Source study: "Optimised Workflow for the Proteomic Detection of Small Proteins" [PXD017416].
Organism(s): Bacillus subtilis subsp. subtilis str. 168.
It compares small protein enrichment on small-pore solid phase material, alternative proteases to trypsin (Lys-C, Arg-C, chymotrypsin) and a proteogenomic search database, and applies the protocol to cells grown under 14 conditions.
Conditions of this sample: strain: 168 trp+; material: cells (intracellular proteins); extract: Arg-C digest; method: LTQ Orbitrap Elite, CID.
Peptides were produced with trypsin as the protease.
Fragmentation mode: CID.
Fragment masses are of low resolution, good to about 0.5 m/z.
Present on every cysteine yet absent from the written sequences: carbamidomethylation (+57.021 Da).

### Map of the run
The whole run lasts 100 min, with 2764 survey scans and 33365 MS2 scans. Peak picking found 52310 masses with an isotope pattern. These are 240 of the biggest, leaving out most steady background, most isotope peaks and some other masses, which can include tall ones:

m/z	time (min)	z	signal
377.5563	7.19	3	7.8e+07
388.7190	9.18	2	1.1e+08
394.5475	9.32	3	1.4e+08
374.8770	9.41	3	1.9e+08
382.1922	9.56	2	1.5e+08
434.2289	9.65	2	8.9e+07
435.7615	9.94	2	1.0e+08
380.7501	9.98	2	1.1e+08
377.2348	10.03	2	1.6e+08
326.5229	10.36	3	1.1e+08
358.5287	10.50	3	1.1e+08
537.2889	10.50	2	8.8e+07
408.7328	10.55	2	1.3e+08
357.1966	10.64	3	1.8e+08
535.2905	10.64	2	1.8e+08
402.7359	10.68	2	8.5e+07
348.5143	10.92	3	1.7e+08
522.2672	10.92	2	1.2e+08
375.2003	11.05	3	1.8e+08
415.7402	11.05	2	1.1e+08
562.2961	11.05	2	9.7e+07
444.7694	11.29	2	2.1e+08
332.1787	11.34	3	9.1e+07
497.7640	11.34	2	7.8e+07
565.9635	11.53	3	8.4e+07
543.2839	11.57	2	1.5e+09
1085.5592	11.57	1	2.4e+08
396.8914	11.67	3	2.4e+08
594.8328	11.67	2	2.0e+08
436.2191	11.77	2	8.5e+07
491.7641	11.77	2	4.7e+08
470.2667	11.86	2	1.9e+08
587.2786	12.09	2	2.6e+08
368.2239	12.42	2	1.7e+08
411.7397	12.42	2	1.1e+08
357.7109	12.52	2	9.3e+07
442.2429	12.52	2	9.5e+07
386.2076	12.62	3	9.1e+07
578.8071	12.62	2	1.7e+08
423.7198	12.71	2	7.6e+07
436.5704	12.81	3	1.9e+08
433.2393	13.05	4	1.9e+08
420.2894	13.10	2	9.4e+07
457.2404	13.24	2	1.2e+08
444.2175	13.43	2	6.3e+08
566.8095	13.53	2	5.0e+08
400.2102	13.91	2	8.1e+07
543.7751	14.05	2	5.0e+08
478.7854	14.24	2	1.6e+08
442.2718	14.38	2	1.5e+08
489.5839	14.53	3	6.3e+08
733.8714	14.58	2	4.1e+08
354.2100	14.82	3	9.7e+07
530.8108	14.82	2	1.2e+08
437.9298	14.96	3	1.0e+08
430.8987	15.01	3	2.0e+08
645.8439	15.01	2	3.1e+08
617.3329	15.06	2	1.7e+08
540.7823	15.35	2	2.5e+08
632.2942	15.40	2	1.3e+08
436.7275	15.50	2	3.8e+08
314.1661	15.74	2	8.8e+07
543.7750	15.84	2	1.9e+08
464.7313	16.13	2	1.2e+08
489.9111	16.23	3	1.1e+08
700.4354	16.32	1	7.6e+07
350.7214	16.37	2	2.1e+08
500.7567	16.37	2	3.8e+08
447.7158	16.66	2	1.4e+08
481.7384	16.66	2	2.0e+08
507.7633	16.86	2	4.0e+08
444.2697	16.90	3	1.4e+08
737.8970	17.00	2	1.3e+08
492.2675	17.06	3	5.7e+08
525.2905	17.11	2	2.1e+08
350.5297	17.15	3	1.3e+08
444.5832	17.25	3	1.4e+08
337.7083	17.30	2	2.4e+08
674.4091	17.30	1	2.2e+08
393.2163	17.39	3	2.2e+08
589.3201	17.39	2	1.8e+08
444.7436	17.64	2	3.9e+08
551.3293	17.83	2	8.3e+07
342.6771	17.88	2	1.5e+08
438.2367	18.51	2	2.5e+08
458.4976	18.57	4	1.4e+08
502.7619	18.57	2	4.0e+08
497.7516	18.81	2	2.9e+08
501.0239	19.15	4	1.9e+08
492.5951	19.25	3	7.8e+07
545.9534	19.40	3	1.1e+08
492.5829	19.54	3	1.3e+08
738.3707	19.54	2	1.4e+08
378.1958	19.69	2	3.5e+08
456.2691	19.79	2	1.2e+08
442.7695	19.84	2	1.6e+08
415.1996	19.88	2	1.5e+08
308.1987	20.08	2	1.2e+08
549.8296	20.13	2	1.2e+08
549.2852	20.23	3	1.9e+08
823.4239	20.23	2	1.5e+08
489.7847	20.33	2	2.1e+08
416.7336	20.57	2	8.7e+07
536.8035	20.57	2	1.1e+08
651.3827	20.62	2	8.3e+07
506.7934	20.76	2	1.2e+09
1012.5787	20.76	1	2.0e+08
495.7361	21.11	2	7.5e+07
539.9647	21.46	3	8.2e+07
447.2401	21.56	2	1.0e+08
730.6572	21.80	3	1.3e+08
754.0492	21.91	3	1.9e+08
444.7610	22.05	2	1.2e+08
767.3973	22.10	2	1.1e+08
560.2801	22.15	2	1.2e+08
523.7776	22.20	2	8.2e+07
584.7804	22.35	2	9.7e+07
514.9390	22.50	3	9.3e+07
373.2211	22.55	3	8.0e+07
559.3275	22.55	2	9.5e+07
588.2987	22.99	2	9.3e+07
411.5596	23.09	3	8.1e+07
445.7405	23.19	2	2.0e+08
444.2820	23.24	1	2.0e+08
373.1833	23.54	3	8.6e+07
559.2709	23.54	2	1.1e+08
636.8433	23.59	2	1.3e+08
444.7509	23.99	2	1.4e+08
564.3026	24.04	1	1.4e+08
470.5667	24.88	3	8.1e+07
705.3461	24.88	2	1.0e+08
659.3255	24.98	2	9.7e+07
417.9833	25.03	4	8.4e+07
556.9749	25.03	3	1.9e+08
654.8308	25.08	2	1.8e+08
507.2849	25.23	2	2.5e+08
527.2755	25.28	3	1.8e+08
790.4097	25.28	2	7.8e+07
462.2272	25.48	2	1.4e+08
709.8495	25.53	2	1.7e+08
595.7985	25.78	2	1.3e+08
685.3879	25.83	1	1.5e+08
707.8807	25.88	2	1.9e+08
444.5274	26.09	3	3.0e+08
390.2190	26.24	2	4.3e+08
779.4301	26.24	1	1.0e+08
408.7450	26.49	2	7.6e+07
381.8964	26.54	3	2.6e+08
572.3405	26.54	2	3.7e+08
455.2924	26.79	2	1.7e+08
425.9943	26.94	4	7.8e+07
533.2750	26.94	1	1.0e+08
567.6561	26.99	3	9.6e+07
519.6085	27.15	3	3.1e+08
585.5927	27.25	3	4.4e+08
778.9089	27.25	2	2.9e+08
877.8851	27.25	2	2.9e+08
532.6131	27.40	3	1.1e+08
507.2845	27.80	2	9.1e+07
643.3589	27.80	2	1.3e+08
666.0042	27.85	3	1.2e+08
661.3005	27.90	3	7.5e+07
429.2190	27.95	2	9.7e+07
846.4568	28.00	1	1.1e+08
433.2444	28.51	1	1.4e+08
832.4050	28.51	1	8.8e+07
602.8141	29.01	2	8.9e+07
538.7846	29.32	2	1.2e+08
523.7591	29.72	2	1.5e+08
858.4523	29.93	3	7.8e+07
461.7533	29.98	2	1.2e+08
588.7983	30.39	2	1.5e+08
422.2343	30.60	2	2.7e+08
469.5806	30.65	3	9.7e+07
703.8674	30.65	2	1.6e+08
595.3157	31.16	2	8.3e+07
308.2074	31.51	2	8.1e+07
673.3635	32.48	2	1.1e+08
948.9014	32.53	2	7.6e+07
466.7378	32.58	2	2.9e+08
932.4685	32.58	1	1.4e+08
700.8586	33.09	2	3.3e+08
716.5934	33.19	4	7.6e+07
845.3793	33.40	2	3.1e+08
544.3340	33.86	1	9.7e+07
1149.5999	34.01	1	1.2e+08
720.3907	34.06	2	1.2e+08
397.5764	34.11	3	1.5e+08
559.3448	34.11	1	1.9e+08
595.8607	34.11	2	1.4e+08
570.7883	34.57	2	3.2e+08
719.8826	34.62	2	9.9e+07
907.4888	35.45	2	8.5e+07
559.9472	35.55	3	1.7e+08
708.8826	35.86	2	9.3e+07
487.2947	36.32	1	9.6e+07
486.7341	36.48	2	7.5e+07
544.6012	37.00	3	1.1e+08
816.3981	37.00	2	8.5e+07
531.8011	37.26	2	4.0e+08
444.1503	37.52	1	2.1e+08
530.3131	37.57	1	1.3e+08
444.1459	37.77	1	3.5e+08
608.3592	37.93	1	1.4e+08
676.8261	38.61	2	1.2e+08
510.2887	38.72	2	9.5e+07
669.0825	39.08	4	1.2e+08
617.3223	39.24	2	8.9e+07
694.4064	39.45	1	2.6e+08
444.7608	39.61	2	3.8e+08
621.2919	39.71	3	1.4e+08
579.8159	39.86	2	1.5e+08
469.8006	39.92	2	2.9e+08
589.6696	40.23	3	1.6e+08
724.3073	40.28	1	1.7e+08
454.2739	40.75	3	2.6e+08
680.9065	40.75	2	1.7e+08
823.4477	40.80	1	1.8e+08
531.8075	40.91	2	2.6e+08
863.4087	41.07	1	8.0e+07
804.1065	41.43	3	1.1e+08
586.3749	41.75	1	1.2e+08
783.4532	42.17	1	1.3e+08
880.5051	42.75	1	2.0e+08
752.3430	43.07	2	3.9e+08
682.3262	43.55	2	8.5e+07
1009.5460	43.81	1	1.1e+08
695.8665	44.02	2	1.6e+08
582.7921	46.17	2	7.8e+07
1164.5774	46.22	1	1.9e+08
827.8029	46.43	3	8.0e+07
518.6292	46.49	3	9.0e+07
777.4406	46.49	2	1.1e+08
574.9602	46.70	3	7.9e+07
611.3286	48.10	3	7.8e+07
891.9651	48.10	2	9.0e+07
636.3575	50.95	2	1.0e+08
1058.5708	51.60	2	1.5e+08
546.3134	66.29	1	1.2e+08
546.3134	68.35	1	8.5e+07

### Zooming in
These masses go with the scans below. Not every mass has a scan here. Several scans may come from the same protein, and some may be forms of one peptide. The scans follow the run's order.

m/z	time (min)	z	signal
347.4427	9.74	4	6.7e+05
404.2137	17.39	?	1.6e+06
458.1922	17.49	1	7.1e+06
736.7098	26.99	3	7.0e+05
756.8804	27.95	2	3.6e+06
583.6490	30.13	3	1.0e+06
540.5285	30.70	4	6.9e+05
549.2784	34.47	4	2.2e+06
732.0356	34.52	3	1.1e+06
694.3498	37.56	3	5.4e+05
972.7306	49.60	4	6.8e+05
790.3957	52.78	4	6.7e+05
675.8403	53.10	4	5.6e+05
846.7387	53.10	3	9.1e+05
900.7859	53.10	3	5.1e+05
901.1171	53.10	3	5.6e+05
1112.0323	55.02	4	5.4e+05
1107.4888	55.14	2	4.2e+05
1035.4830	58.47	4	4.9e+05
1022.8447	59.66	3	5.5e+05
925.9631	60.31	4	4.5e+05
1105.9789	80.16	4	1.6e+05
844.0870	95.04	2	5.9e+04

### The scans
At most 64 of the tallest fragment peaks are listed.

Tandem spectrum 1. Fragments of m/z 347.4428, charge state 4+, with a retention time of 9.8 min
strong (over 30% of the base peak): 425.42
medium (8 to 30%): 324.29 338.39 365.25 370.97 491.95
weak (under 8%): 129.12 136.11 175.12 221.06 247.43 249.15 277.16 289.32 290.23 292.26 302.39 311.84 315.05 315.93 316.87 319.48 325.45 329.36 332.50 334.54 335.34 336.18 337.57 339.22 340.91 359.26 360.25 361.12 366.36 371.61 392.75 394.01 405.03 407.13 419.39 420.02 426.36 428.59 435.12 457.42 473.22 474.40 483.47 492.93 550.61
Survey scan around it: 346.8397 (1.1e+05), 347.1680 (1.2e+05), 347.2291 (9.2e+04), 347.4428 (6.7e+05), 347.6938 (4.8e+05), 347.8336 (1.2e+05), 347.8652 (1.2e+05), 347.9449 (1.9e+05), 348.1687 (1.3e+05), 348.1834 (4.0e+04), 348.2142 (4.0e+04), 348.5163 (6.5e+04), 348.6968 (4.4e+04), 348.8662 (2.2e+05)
Peptide: FVLLMMDYVKK (confidence 20%); else FVLIMMDYVKK (confidence 20%)
From: Phage-like element PBSX protein XkdM (xkdM, P54332) (or a close relative), if the peptide is right
Matched peaks (best match):
immonium Y 136.11
b7++ 425.42
b4 473.22

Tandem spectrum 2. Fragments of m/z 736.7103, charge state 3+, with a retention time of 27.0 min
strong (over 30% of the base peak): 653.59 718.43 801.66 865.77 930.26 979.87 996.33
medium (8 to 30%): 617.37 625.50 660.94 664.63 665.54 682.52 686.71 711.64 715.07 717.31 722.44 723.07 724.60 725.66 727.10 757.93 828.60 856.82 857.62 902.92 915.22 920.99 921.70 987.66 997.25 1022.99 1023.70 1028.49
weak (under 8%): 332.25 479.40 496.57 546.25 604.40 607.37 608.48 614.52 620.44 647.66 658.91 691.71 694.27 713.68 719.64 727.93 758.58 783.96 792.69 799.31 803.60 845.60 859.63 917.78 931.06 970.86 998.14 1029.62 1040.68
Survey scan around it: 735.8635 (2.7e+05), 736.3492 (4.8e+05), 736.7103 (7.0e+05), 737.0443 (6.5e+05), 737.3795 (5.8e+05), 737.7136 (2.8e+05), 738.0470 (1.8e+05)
Peptide: YSVEQSAAAEKAKQLAEADAK (confidence 99%)
From: Flotillin-like protein FloT (floT, O32076)
Matched peaks:
b3-H2O 332.25
b4 479.40
y6 604.40
b5 607.37
y19+++ 653.59
b19+++ 664.63
b13++ or y20+++ 682.52
y13++ 686.71
b6 694.27
y7 717.31
y14++ 722.44
y15++ 757.93
y16++ 801.66
y8 845.60
y17++ 865.77
b17++ 902.92
y18++ 930.26
y19++ 979.87
b19++ 996.33

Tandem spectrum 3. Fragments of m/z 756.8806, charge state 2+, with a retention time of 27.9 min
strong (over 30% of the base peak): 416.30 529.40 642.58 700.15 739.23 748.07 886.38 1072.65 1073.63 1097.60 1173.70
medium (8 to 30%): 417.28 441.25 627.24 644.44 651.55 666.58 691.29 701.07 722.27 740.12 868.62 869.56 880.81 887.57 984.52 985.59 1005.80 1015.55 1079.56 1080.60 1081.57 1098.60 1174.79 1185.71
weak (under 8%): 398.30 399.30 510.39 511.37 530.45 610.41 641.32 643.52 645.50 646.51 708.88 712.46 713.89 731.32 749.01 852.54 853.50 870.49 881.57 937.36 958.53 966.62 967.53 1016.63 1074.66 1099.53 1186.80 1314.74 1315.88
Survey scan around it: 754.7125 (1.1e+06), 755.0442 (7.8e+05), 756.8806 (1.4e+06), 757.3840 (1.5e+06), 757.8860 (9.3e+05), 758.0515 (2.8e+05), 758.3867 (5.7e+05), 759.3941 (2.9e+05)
Peptide: NPQTGEEIDIPATK (confidence 99%)
From: SPbeta prophage-derived DNA-binding protein HU 2 (hup2, P68573)
Matched peaks:
y4-H2O 398.30
y4-NH3 399.30
y4 416.30
y4 M+1 417.28
b4 441.25
y5-H2O 511.37
y5 529.40
y5 M+1 530.45
b6-NH3 610.41
b6 627.24
y12-H2O++ 642.58
y6 644.44
y6 M+1 645.50
y12++ 651.55
y13++ 700.15
prec-H2O++ 748.07
b8-NH3 852.54
y8-H2O 868.62
y8 886.38
y8 M+1 887.57
b9-H2O 966.62
b9 984.52
b9 M+1 985.59
y9 1015.55
y9 M+1 1016.63
y10 1072.65
y10 M+1 1073.63
b10-H2O 1079.56
b10-NH3 1080.60
b10-NH3 M+1 1081.57
b10 1097.60
b10 M+1 1098.60
y11 1173.70
y11 M+1 1174.79

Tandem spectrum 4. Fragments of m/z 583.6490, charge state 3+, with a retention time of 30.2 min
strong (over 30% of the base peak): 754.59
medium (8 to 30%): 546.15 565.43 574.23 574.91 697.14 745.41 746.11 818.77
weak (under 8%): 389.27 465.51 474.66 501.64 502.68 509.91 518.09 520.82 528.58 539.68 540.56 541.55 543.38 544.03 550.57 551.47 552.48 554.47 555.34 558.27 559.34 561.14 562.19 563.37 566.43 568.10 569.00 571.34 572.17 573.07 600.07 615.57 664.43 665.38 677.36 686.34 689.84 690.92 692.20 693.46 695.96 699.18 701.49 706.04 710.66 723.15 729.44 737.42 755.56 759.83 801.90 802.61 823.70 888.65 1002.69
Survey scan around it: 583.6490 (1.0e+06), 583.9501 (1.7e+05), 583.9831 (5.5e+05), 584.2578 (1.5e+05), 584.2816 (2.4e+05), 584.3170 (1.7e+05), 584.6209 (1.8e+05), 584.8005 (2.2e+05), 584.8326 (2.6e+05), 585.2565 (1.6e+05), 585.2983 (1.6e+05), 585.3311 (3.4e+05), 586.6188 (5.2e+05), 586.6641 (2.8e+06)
Peptide: IKDYNINSHLSGFIK (confidence 99%)
From: Uncharacterized phosphatase PhoE (phoE, O07617)
Matched peaks:
y14+++ 546.15
y5 551.47
y5 M+1 552.48
y6 664.43
y6 M+1 665.38
y12++ 697.14
b13++ or y13-H2O++ 745.41
y13++ 754.59
y14++ 818.77
y8 888.65
y9 1002.69

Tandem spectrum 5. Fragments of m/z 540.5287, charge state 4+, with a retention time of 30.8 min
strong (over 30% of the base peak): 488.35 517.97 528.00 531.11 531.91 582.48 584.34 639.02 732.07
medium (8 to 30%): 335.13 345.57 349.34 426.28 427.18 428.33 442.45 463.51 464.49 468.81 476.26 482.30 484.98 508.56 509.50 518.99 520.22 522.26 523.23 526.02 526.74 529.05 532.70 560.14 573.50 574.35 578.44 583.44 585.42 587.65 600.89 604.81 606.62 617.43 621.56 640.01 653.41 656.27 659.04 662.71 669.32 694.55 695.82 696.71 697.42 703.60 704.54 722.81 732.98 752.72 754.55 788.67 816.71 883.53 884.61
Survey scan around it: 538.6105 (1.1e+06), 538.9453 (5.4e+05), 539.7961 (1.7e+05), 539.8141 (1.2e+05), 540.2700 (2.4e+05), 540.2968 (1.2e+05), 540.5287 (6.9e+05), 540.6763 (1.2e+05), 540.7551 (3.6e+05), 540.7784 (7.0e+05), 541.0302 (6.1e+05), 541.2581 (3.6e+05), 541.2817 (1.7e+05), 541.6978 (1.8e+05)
Peptide: GQRIELGEIEHQLQTHDR (confidence 99%)
From: Surfactin synthase subunit 1 (srfAA, P27206)
Matched peaks:
b6++ 349.34
y3 427.18
b8++ 442.45
y12+++ 488.35
y8++ 517.97
y9++ 582.48
b5 584.34
b5 M+1 585.42
y10++ 639.02
y5 656.27
b6 697.42
y11++ 703.60
y12++ 732.07
y13++ 788.67
b14++ 816.71
b8 883.53
b8 M+1 884.61

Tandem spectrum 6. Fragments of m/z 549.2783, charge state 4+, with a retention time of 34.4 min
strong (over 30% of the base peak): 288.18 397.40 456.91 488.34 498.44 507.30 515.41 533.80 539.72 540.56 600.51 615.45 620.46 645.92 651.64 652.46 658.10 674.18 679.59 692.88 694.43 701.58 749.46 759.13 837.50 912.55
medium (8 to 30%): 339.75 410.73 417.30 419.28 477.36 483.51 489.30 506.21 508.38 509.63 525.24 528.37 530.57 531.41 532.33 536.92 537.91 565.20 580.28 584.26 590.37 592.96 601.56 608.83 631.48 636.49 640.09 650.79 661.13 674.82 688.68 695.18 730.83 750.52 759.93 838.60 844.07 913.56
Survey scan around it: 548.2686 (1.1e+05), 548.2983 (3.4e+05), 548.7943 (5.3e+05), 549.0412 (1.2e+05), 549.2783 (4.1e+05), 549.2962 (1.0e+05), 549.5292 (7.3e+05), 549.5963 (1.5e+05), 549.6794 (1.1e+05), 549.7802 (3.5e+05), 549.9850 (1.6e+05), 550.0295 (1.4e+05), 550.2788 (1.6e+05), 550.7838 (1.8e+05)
Peptide: LKEHGLDSDAYKWYAELR (confidence 99%)
From: Asparagine--tRNA ligase (asnS, P39772)
Matched peaks:
y2 288.18
b6++ 339.75
b7++ 397.40
y3 417.30
y6++ 419.28
y7++ 483.51
y4 488.34
y4 M+1 489.30
b9++ 498.44
b13+++ 515.41
b10++ 533.80
b5 or y8++ 565.20
y9++ 600.51
b11++ 615.45
y10++ 658.10
b17+++ 674.18
b12++ 679.59
y11++ 701.58
y12++ 759.13
y6 837.50
y6 M+1 838.60
y14++ 844.07
y15++ 912.55

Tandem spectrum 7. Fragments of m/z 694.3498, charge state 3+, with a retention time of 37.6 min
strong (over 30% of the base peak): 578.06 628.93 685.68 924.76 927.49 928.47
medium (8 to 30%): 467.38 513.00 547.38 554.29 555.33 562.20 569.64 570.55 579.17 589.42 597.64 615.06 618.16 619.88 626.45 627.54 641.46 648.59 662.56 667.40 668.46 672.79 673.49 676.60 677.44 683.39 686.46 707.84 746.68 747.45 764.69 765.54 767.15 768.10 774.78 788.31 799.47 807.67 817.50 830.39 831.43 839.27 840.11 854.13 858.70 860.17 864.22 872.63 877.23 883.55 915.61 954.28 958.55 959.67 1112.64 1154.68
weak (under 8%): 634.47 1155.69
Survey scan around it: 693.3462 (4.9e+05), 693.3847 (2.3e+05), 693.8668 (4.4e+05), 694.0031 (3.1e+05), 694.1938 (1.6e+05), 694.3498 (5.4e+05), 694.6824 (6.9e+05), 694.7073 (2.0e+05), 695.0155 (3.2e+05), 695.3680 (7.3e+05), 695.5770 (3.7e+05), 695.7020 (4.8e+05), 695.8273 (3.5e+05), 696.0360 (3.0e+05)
Peptide: LRLDENGEPVQYISEYR (confidence 99%)
From: Surfactin synthase subunit 1 (srfAA, P27206)
Matched peaks:
y3 467.38
b9++ 513.00
y4 554.29
y4 M+1 555.33
y9++ 578.06
b11++ 626.45
y5 667.40
b12++ 707.84
b13++ 764.69
y6 830.39
y6 M+1 831.43
b15++ 872.63
b8 927.49
b8 M+1 928.47
b16++ 954.28
y7 958.55
y9 1154.68
y9 M+1 1155.69

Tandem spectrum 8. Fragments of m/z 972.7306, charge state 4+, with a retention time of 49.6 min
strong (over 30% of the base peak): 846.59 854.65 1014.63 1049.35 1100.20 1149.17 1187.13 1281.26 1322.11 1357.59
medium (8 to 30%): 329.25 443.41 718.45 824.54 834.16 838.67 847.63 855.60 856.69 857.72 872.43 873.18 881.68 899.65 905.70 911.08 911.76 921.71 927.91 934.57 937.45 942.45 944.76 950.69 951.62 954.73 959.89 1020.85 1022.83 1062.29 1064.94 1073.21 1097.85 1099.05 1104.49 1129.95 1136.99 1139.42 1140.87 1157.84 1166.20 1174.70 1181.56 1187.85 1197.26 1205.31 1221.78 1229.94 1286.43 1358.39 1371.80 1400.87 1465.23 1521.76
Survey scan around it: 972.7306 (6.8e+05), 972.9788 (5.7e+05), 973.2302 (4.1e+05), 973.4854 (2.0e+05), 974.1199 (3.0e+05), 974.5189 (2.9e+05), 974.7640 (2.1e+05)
Peptide: LLEDAAADPEKPISEYKLLSEEEAASQIQQFNPGR isolated at M+1 (confidence 80%); else LLEDAAADPEKPISEYKLLSEEEAASQ[Deamidated]IQQFNPGR (confidence 5%)
From: Surfactin synthase subunit 1 (srfAA, P27206)
Matched peaks (best match):
y3 329.25
y4 443.41
y6 718.45
y7 846.59
y7 M+1 847.63
b24+++ 881.68
y8-NH3 942.45
b28+++ 1014.63
b19++ 1049.35
y19++ 1073.21
b30+++ 1100.20
b31+++ 1149.17
y10 1174.70
b32+++ 1187.13
b22++ 1221.78
b23++ 1286.43
b24++ 1322.11
b25++ 1357.59
b26++ 1400.87
b28++ 1521.76

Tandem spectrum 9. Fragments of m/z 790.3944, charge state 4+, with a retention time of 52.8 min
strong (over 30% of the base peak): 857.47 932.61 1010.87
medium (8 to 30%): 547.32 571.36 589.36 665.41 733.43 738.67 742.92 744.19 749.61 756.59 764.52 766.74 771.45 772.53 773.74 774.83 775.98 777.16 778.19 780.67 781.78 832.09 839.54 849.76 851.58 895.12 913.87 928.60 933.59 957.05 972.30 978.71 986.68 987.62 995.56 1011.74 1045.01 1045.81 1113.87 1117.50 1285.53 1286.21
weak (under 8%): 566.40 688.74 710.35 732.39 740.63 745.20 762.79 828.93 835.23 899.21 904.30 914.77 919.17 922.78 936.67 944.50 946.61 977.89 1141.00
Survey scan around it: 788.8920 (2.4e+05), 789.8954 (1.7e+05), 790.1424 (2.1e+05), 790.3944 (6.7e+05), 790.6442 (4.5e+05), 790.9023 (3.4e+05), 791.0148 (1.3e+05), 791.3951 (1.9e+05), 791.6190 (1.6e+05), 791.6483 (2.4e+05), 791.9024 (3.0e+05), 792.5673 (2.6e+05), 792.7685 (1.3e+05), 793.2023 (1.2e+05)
Peptide: KDMTIPELFQEKAELLSDHPAVVFEDR isolated at M+1 (confidence 40%); else KDMTIPELFQ[Deamidated]EKAELLSDHPAVVFEDR (confidence 35%)
From: Surfactin synthase subunit 1 (srfAA, P27206), if the peptide is right
Matched peaks (best match):
y4 566.40
b5-H2O 571.36
b5 589.36
y5 665.41
y13-H2O++ 740.63
y13++ 749.61
y6 764.52
b13++ 766.74
b22+++ 832.09
y15++ 849.76
y22+++ 857.47
y23+++ 895.12
b8 928.60
y8 932.61
y8 M+1 933.59
y26+++ 1010.87
b18++ 1045.01
b19++ 1113.87
y22++ 1285.53

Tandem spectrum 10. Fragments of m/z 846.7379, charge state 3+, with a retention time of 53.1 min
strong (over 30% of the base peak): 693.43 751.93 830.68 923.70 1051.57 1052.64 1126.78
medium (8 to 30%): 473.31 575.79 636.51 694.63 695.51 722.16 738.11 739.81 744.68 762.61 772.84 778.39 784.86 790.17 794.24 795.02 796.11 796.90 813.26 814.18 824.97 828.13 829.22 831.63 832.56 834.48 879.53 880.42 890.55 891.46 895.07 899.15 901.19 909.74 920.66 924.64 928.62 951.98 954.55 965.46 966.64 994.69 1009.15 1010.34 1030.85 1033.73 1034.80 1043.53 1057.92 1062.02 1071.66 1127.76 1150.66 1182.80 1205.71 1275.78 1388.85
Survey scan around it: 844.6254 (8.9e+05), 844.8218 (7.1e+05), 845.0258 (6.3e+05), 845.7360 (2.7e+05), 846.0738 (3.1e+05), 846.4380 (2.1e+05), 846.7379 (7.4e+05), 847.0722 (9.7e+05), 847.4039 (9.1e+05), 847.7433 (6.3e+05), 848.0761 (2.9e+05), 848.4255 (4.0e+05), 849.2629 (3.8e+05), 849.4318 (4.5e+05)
Peptide: YSDILNKYDYIVGDWGYGQLR (confidence 99%)
From: Putative antitoxin YutD (yutD, O32127)
Matched peaks:
y4 473.31
y10++ 575.79
y5 636.51
y6 693.43
b12++ 744.68
b14++ 830.68
b7 834.48
y7 879.53
y7 M+1 880.42
b15++ 923.70
b16++ 951.98
y8 994.69
y17++ 1030.85
b17++ 1033.73
y9 1051.57
y9 M+1 1052.64
b18++ 1062.02
y10 1150.66
b20++ 1182.80

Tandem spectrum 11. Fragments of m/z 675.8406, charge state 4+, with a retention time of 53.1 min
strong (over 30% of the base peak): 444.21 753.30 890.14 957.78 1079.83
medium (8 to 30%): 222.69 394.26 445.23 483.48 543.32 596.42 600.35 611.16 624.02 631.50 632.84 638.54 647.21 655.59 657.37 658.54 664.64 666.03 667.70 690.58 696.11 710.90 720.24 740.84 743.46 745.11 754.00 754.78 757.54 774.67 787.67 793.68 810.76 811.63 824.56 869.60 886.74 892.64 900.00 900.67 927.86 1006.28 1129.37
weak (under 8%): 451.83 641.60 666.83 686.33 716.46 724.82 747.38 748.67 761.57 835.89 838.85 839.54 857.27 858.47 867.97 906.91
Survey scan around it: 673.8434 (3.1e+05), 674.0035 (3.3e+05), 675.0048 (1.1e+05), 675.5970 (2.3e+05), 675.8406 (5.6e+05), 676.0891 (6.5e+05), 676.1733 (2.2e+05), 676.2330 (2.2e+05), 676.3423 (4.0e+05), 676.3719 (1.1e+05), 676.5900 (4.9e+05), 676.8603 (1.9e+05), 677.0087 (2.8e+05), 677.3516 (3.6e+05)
Peptide: GYLHLPELTEEKFLQDPFVPGDR (confidence 90%)
From: Surfactin synthase subunit 1 (srfAA, P27206)
Matched peaks:
y4++ 222.69
y7++ 394.26
y4 444.21
y4 M+1 445.23
y8++ 451.83
y5 543.32
b11-H2O++ or b16-H2O+++ 632.84
y6 690.58
b18+++ 720.24
b19+++ 753.30
y13++ 774.67
y7 787.67
b14++ 835.89
y14++ 838.85
b15++ 900.00
b16++ 957.78
b17++ 1006.28
b18++ 1079.83
b19++ 1129.37

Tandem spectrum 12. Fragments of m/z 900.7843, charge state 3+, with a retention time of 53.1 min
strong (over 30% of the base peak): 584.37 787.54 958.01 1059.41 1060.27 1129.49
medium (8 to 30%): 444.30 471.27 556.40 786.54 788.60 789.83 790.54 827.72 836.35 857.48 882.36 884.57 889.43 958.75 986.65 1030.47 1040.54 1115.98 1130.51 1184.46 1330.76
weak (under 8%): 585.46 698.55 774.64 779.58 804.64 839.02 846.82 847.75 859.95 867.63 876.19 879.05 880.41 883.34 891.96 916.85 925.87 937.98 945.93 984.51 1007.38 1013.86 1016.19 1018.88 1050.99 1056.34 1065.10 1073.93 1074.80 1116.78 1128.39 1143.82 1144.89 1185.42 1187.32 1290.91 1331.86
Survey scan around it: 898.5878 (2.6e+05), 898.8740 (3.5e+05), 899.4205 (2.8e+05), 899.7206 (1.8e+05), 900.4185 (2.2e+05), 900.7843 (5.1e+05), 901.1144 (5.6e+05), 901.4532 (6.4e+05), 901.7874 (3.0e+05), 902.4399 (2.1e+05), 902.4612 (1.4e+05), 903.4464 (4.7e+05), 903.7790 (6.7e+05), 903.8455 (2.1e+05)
The same neutral mass as scan 11, at another charge and at about the same time. The peaks in common include that scan's b14++, b19++, y4, y7, y13++ and y14++.
Peptide: GYLHLPELTEEKFLQDPFVPGDR (confidence 99%)
From: Surfactin synthase subunit 1 (srfAA, P27206)
Matched peaks:
y4 444.30
b4 471.27
a5 556.40
b5 584.37
b5 M+1 585.46
y13++ 774.64
b13++ 779.58
y7 787.54
y7 M+1 788.60
y21+++ or b14-NH3++ 827.72
b14++ 836.35
y14++ 839.02
y8-H2O 884.57
y15++ 889.43
y9 1030.47
y18++ 1059.41
y19++ 1115.98
b19++ 1129.49
y20++ 1184.46

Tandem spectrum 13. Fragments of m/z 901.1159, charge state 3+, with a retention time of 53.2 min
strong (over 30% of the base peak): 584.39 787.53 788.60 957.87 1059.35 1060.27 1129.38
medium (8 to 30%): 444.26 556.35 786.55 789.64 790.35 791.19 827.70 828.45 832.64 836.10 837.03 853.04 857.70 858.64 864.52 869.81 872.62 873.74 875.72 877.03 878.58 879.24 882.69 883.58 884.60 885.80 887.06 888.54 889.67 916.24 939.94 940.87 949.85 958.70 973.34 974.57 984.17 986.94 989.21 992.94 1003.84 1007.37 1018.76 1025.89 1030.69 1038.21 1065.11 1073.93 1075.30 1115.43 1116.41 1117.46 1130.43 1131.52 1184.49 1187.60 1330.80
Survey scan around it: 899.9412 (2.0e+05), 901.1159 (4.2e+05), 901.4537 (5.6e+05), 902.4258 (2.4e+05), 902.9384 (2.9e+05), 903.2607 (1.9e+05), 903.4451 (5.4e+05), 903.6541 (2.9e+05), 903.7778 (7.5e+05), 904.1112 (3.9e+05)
Peptide: GYLHLPELTEEKFLQDPFVPGDR isolated at M+1 (confidence 80%); else GYLHLPELTEEKFLQ[Deamidated]DPFVPGDR (confidence 10%)
From: Surfactin synthase subunit 1 (srfAA, P27206)
Matched peaks (best match):
y4 444.26
b5 584.39
y7 787.53
y7 M+1 788.60
b14++ 836.10
b16++ 957.87
y9 1030.69
y18++ 1059.35
b19++ 1129.38
y20++ 1184.49

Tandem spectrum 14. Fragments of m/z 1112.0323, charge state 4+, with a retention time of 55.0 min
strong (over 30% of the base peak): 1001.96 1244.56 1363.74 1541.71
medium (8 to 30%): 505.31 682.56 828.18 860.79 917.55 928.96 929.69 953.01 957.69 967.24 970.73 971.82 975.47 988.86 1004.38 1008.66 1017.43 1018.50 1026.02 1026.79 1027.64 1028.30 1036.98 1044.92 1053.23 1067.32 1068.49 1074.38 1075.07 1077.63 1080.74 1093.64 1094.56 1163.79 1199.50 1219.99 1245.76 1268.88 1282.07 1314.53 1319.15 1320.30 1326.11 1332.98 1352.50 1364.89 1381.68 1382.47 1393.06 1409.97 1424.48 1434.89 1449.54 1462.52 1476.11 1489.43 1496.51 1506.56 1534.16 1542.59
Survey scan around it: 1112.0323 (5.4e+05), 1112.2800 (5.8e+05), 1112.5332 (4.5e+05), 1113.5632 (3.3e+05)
Peptide: YPTSLKPFYMQ[Deamidated]PASDREDVVLCADLIAPEGYGEIIGGSER (confidence 50%); else YPTSLKPFYMQPASDR[Deamidated]EDVVLCADLIAPEGYGEIIGGSER (confidence 10%); else YPTSLKPFYMQPASDREDVVLCADLIAPEGYGEIIGGSER isolated at M+1 (confidence 5%)
From: Asparagine--tRNA ligase (asnS, P39772), if the peptide is right
Matched peaks (best match):
y5 505.31
y13++ 682.56
y9 917.55
y10 1080.74
b20++ 1163.79
y24++ 1282.07
y13 1363.74
y13 M+1 1364.89
y14 1434.89
y28++ 1496.51
b26++ 1506.56
b27++ 1541.71

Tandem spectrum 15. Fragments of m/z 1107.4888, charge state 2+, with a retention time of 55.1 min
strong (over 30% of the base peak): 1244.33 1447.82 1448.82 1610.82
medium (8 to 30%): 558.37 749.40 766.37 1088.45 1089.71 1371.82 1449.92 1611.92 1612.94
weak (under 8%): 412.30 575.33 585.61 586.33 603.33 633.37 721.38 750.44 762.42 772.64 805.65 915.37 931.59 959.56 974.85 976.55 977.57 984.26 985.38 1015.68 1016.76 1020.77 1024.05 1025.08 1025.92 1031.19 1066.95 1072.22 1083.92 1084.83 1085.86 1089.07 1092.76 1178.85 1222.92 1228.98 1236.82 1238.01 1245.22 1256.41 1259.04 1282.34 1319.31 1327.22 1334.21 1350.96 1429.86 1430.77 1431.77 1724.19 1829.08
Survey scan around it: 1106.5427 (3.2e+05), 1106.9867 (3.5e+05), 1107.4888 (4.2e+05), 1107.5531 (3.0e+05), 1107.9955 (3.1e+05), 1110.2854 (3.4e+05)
Peptide: YPDNIYPN[Deamidated]METLEELTDR (confidence 50%); else YPDNIYPNMETLEELTDR isolated at M+1 (confidence 25%); else YPDN[Deamidated]IYPNMETLEELTDR (confidence 5%)
From: Uncharacterized phosphatase PhoE (phoE, O07617)
Matched peaks (best match):
a5 575.33
b5-NH3 586.33
b5 603.33
y5 633.37
b6-NH3 749.40
b6-NH3 M+1 750.44
y6 762.42
b6 766.37
y8-NH3 959.56
y8 976.55
y9-NH3 1088.45
y10 1236.82

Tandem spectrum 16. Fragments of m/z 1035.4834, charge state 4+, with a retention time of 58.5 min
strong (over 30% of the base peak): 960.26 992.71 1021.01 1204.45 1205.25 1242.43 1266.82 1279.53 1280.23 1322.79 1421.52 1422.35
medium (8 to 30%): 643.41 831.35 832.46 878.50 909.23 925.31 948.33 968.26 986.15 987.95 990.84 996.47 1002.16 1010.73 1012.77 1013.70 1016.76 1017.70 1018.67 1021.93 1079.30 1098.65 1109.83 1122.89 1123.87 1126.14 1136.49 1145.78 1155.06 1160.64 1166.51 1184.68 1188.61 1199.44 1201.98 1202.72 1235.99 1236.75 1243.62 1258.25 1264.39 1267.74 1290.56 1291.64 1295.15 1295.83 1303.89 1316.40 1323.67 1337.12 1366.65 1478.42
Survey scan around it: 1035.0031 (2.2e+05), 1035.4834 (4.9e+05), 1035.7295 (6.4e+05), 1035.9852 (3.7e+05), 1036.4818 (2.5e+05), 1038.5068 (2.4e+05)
Peptide: TAEIINEYLHLPIVEMDDFKERDYGDAEGMPLEER isolated at M+1 (confidence 55%); else TAEIIN[Deamidated]EYLHLPIVEMDDFKERDYGDAEGMPLEER (confidence 5%)
From: Uncharacterized phosphatase PhoE (phoE, O07617), if the peptide is right
Matched peaks (best match):
y5 643.41
y7 831.35
y7 M+1 832.46
y8 960.26
y18++ 1079.30
y19++ 1136.49
b10-H2O or y29+++ 1166.51
b10 1184.68
y20++ 1201.98
y30+++ 1204.45
y21++ 1266.82
y33+++ 1322.79
y12 1366.65
y24++ 1421.52

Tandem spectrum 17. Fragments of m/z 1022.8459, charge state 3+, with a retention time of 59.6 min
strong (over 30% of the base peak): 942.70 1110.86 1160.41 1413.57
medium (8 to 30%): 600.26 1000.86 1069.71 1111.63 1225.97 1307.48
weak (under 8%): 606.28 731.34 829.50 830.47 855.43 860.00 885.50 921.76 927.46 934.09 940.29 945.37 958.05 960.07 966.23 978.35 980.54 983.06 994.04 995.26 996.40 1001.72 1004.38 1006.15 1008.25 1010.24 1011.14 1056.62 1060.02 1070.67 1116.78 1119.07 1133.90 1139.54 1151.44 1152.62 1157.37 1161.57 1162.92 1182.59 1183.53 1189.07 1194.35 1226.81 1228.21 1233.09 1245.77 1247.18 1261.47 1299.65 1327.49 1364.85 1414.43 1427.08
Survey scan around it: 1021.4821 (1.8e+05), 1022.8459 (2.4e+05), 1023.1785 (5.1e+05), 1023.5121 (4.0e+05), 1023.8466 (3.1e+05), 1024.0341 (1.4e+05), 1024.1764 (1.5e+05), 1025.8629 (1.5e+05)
Peptide: QLPDYMVPAYFTEVTEIPLTPSGKVDR (confidence 90%)
From: Surfactin synthase subunit 1 (srfAA, P27206)
Matched peaks:
b5-NH3 600.26
b6-NH3 731.34
b8-NH3 927.46
y25+++ or b16++ 942.70
y10 1069.71
y10 M+1 1070.67
y20++ 1110.86
y21++ 1160.41
y11 1182.59
y22++ 1225.97
y23++ or b11-H2O 1307.48
y24++ 1364.85
y25++ 1413.57

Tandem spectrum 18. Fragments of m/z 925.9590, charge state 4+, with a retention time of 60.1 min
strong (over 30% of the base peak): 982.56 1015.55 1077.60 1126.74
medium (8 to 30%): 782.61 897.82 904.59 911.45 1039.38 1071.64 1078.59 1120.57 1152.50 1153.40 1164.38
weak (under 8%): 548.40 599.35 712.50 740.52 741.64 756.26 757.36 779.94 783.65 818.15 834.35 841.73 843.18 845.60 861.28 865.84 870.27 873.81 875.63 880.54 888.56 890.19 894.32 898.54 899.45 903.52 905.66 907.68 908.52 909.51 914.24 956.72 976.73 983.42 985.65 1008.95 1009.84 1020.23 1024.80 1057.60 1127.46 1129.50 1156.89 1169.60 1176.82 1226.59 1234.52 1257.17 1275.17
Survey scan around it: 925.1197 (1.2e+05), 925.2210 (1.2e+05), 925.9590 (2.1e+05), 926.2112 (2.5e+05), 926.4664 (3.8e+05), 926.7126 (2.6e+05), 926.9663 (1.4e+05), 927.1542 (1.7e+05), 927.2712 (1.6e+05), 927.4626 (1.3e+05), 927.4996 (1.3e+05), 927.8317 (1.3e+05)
Peptide: NPLFDAVFSMQNANIKDLTMKGIQLEPHPFER (confidence 99%)
From: Surfactin synthase subunit 1 (srfAA, P27206)
Matched peaks:
y4 548.40
y6 782.61
y6 M+1 783.65
b8 904.59
b8 M+1 905.66
y7 911.45
y25+++ 982.56
y26+++ 1015.55
y17++ 1020.23
y28-H2O+++ or y28-NH3+++ 1071.64
y28+++ 1077.60
y9 1152.50
y30+++ 1164.38

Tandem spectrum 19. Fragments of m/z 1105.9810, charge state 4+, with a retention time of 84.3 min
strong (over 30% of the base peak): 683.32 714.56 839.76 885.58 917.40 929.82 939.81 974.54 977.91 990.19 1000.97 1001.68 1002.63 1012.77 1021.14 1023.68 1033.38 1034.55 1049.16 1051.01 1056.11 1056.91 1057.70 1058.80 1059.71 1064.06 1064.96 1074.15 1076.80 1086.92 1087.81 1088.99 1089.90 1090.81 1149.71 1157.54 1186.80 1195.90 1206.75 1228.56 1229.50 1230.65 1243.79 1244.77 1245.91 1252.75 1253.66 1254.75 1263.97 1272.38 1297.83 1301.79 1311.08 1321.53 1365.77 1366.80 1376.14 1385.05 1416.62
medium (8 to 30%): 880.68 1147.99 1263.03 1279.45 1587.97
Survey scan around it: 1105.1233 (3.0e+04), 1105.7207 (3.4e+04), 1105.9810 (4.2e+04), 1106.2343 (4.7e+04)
Peptide: unassigned

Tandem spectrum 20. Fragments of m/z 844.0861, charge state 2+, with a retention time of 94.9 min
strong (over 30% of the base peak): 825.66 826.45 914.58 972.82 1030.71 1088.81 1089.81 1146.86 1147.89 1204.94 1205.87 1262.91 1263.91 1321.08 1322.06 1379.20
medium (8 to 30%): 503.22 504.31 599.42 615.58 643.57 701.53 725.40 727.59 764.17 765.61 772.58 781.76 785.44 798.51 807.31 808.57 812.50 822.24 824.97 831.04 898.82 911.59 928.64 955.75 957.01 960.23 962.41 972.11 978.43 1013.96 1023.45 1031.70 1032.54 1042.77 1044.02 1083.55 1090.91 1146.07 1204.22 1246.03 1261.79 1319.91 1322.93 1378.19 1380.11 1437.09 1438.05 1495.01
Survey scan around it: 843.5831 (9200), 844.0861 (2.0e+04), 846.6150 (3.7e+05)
Peptide: unknown

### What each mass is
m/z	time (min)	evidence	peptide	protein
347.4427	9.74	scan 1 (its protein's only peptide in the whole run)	FVLLMMDYVKK (only a guess)	xkdM (or a close relative), if the peptide is right (rests on one peptide)
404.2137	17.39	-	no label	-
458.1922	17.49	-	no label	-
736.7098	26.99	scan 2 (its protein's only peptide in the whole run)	YSVEQSAAAEKAKQLAEADAK	floT (rests on one peptide)
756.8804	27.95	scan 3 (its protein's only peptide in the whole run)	NPQTGEEIDIPATK	hup2 (rests on one peptide)
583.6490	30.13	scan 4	IKDYNINSHLSGFIK	phoE
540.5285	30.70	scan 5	GQRIELGEIEHQLQTHDR	srfAA
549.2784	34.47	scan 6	LKEHGLDSDAYKWYAELR	asnS
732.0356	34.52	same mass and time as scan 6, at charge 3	LKEHGLDSDAYKWYAELR	asnS
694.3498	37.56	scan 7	LRLDENGEPVQYISEYR	srfAA
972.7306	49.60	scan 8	LLEDAAADPEKPISEYKLLSEEEAASQIQQFNPGR isolated at M+1 (uncertain)	srfAA
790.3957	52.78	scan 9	KDMTIPELFQEKAELLSDHPAVVFEDR isolated at M+1 (only a guess)	srfAA, if the peptide is right
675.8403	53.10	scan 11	GYLHLPELTEEKFLQDPFVPGDR	srfAA
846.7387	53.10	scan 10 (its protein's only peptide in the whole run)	YSDILNKYDYIVGDWGYGQLR	yutD (rests on one peptide)
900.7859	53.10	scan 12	GYLHLPELTEEKFLQDPFVPGDR	srfAA
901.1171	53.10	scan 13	GYLHLPELTEEKFLQDPFVPGDR isolated at M+1 (uncertain)	srfAA
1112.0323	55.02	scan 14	YPTSLKPFYMQ[Deamidated]PASDREDVVLCADLIAPEGYGEIIGGSER (uncertain)	asnS, if the peptide is right
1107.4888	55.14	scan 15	YPDNIYPN[Deamidated]METLEELTDR (modification uncertain)	phoE
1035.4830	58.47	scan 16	TAEIINEYLHLPIVEMDDFKERDYGDAEGMPLEER isolated at M+1 (uncertain)	phoE, if the peptide is right
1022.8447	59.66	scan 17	QLPDYMVPAYFTEVTEIPLTPSGKVDR	srfAA
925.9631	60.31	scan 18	NPLFDAVFSMQNANIKDLTMKGIQLEPHPFER	srfAA
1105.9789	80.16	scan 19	no label	-
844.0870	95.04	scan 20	no label	-

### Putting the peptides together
- Scans 4 and 15: 2 peptides of Uncharacterized phosphatase PhoE (phoE, O07617). These scans cover residues 100-117 and 179-193 of its 193 residues. Scan 16 may belong here too.
- Scans 5, 7, 8, 11, 12, 13, 17 and 18: 6 peptides of Surfactin synthase subunit 1 (srfAA, P27206). These scans cover residues 65-81, 816-838, 927-953, 1464-1498, 1909-1926 and 2429-2460 of its 3587 residues. Scan 9 may belong here too.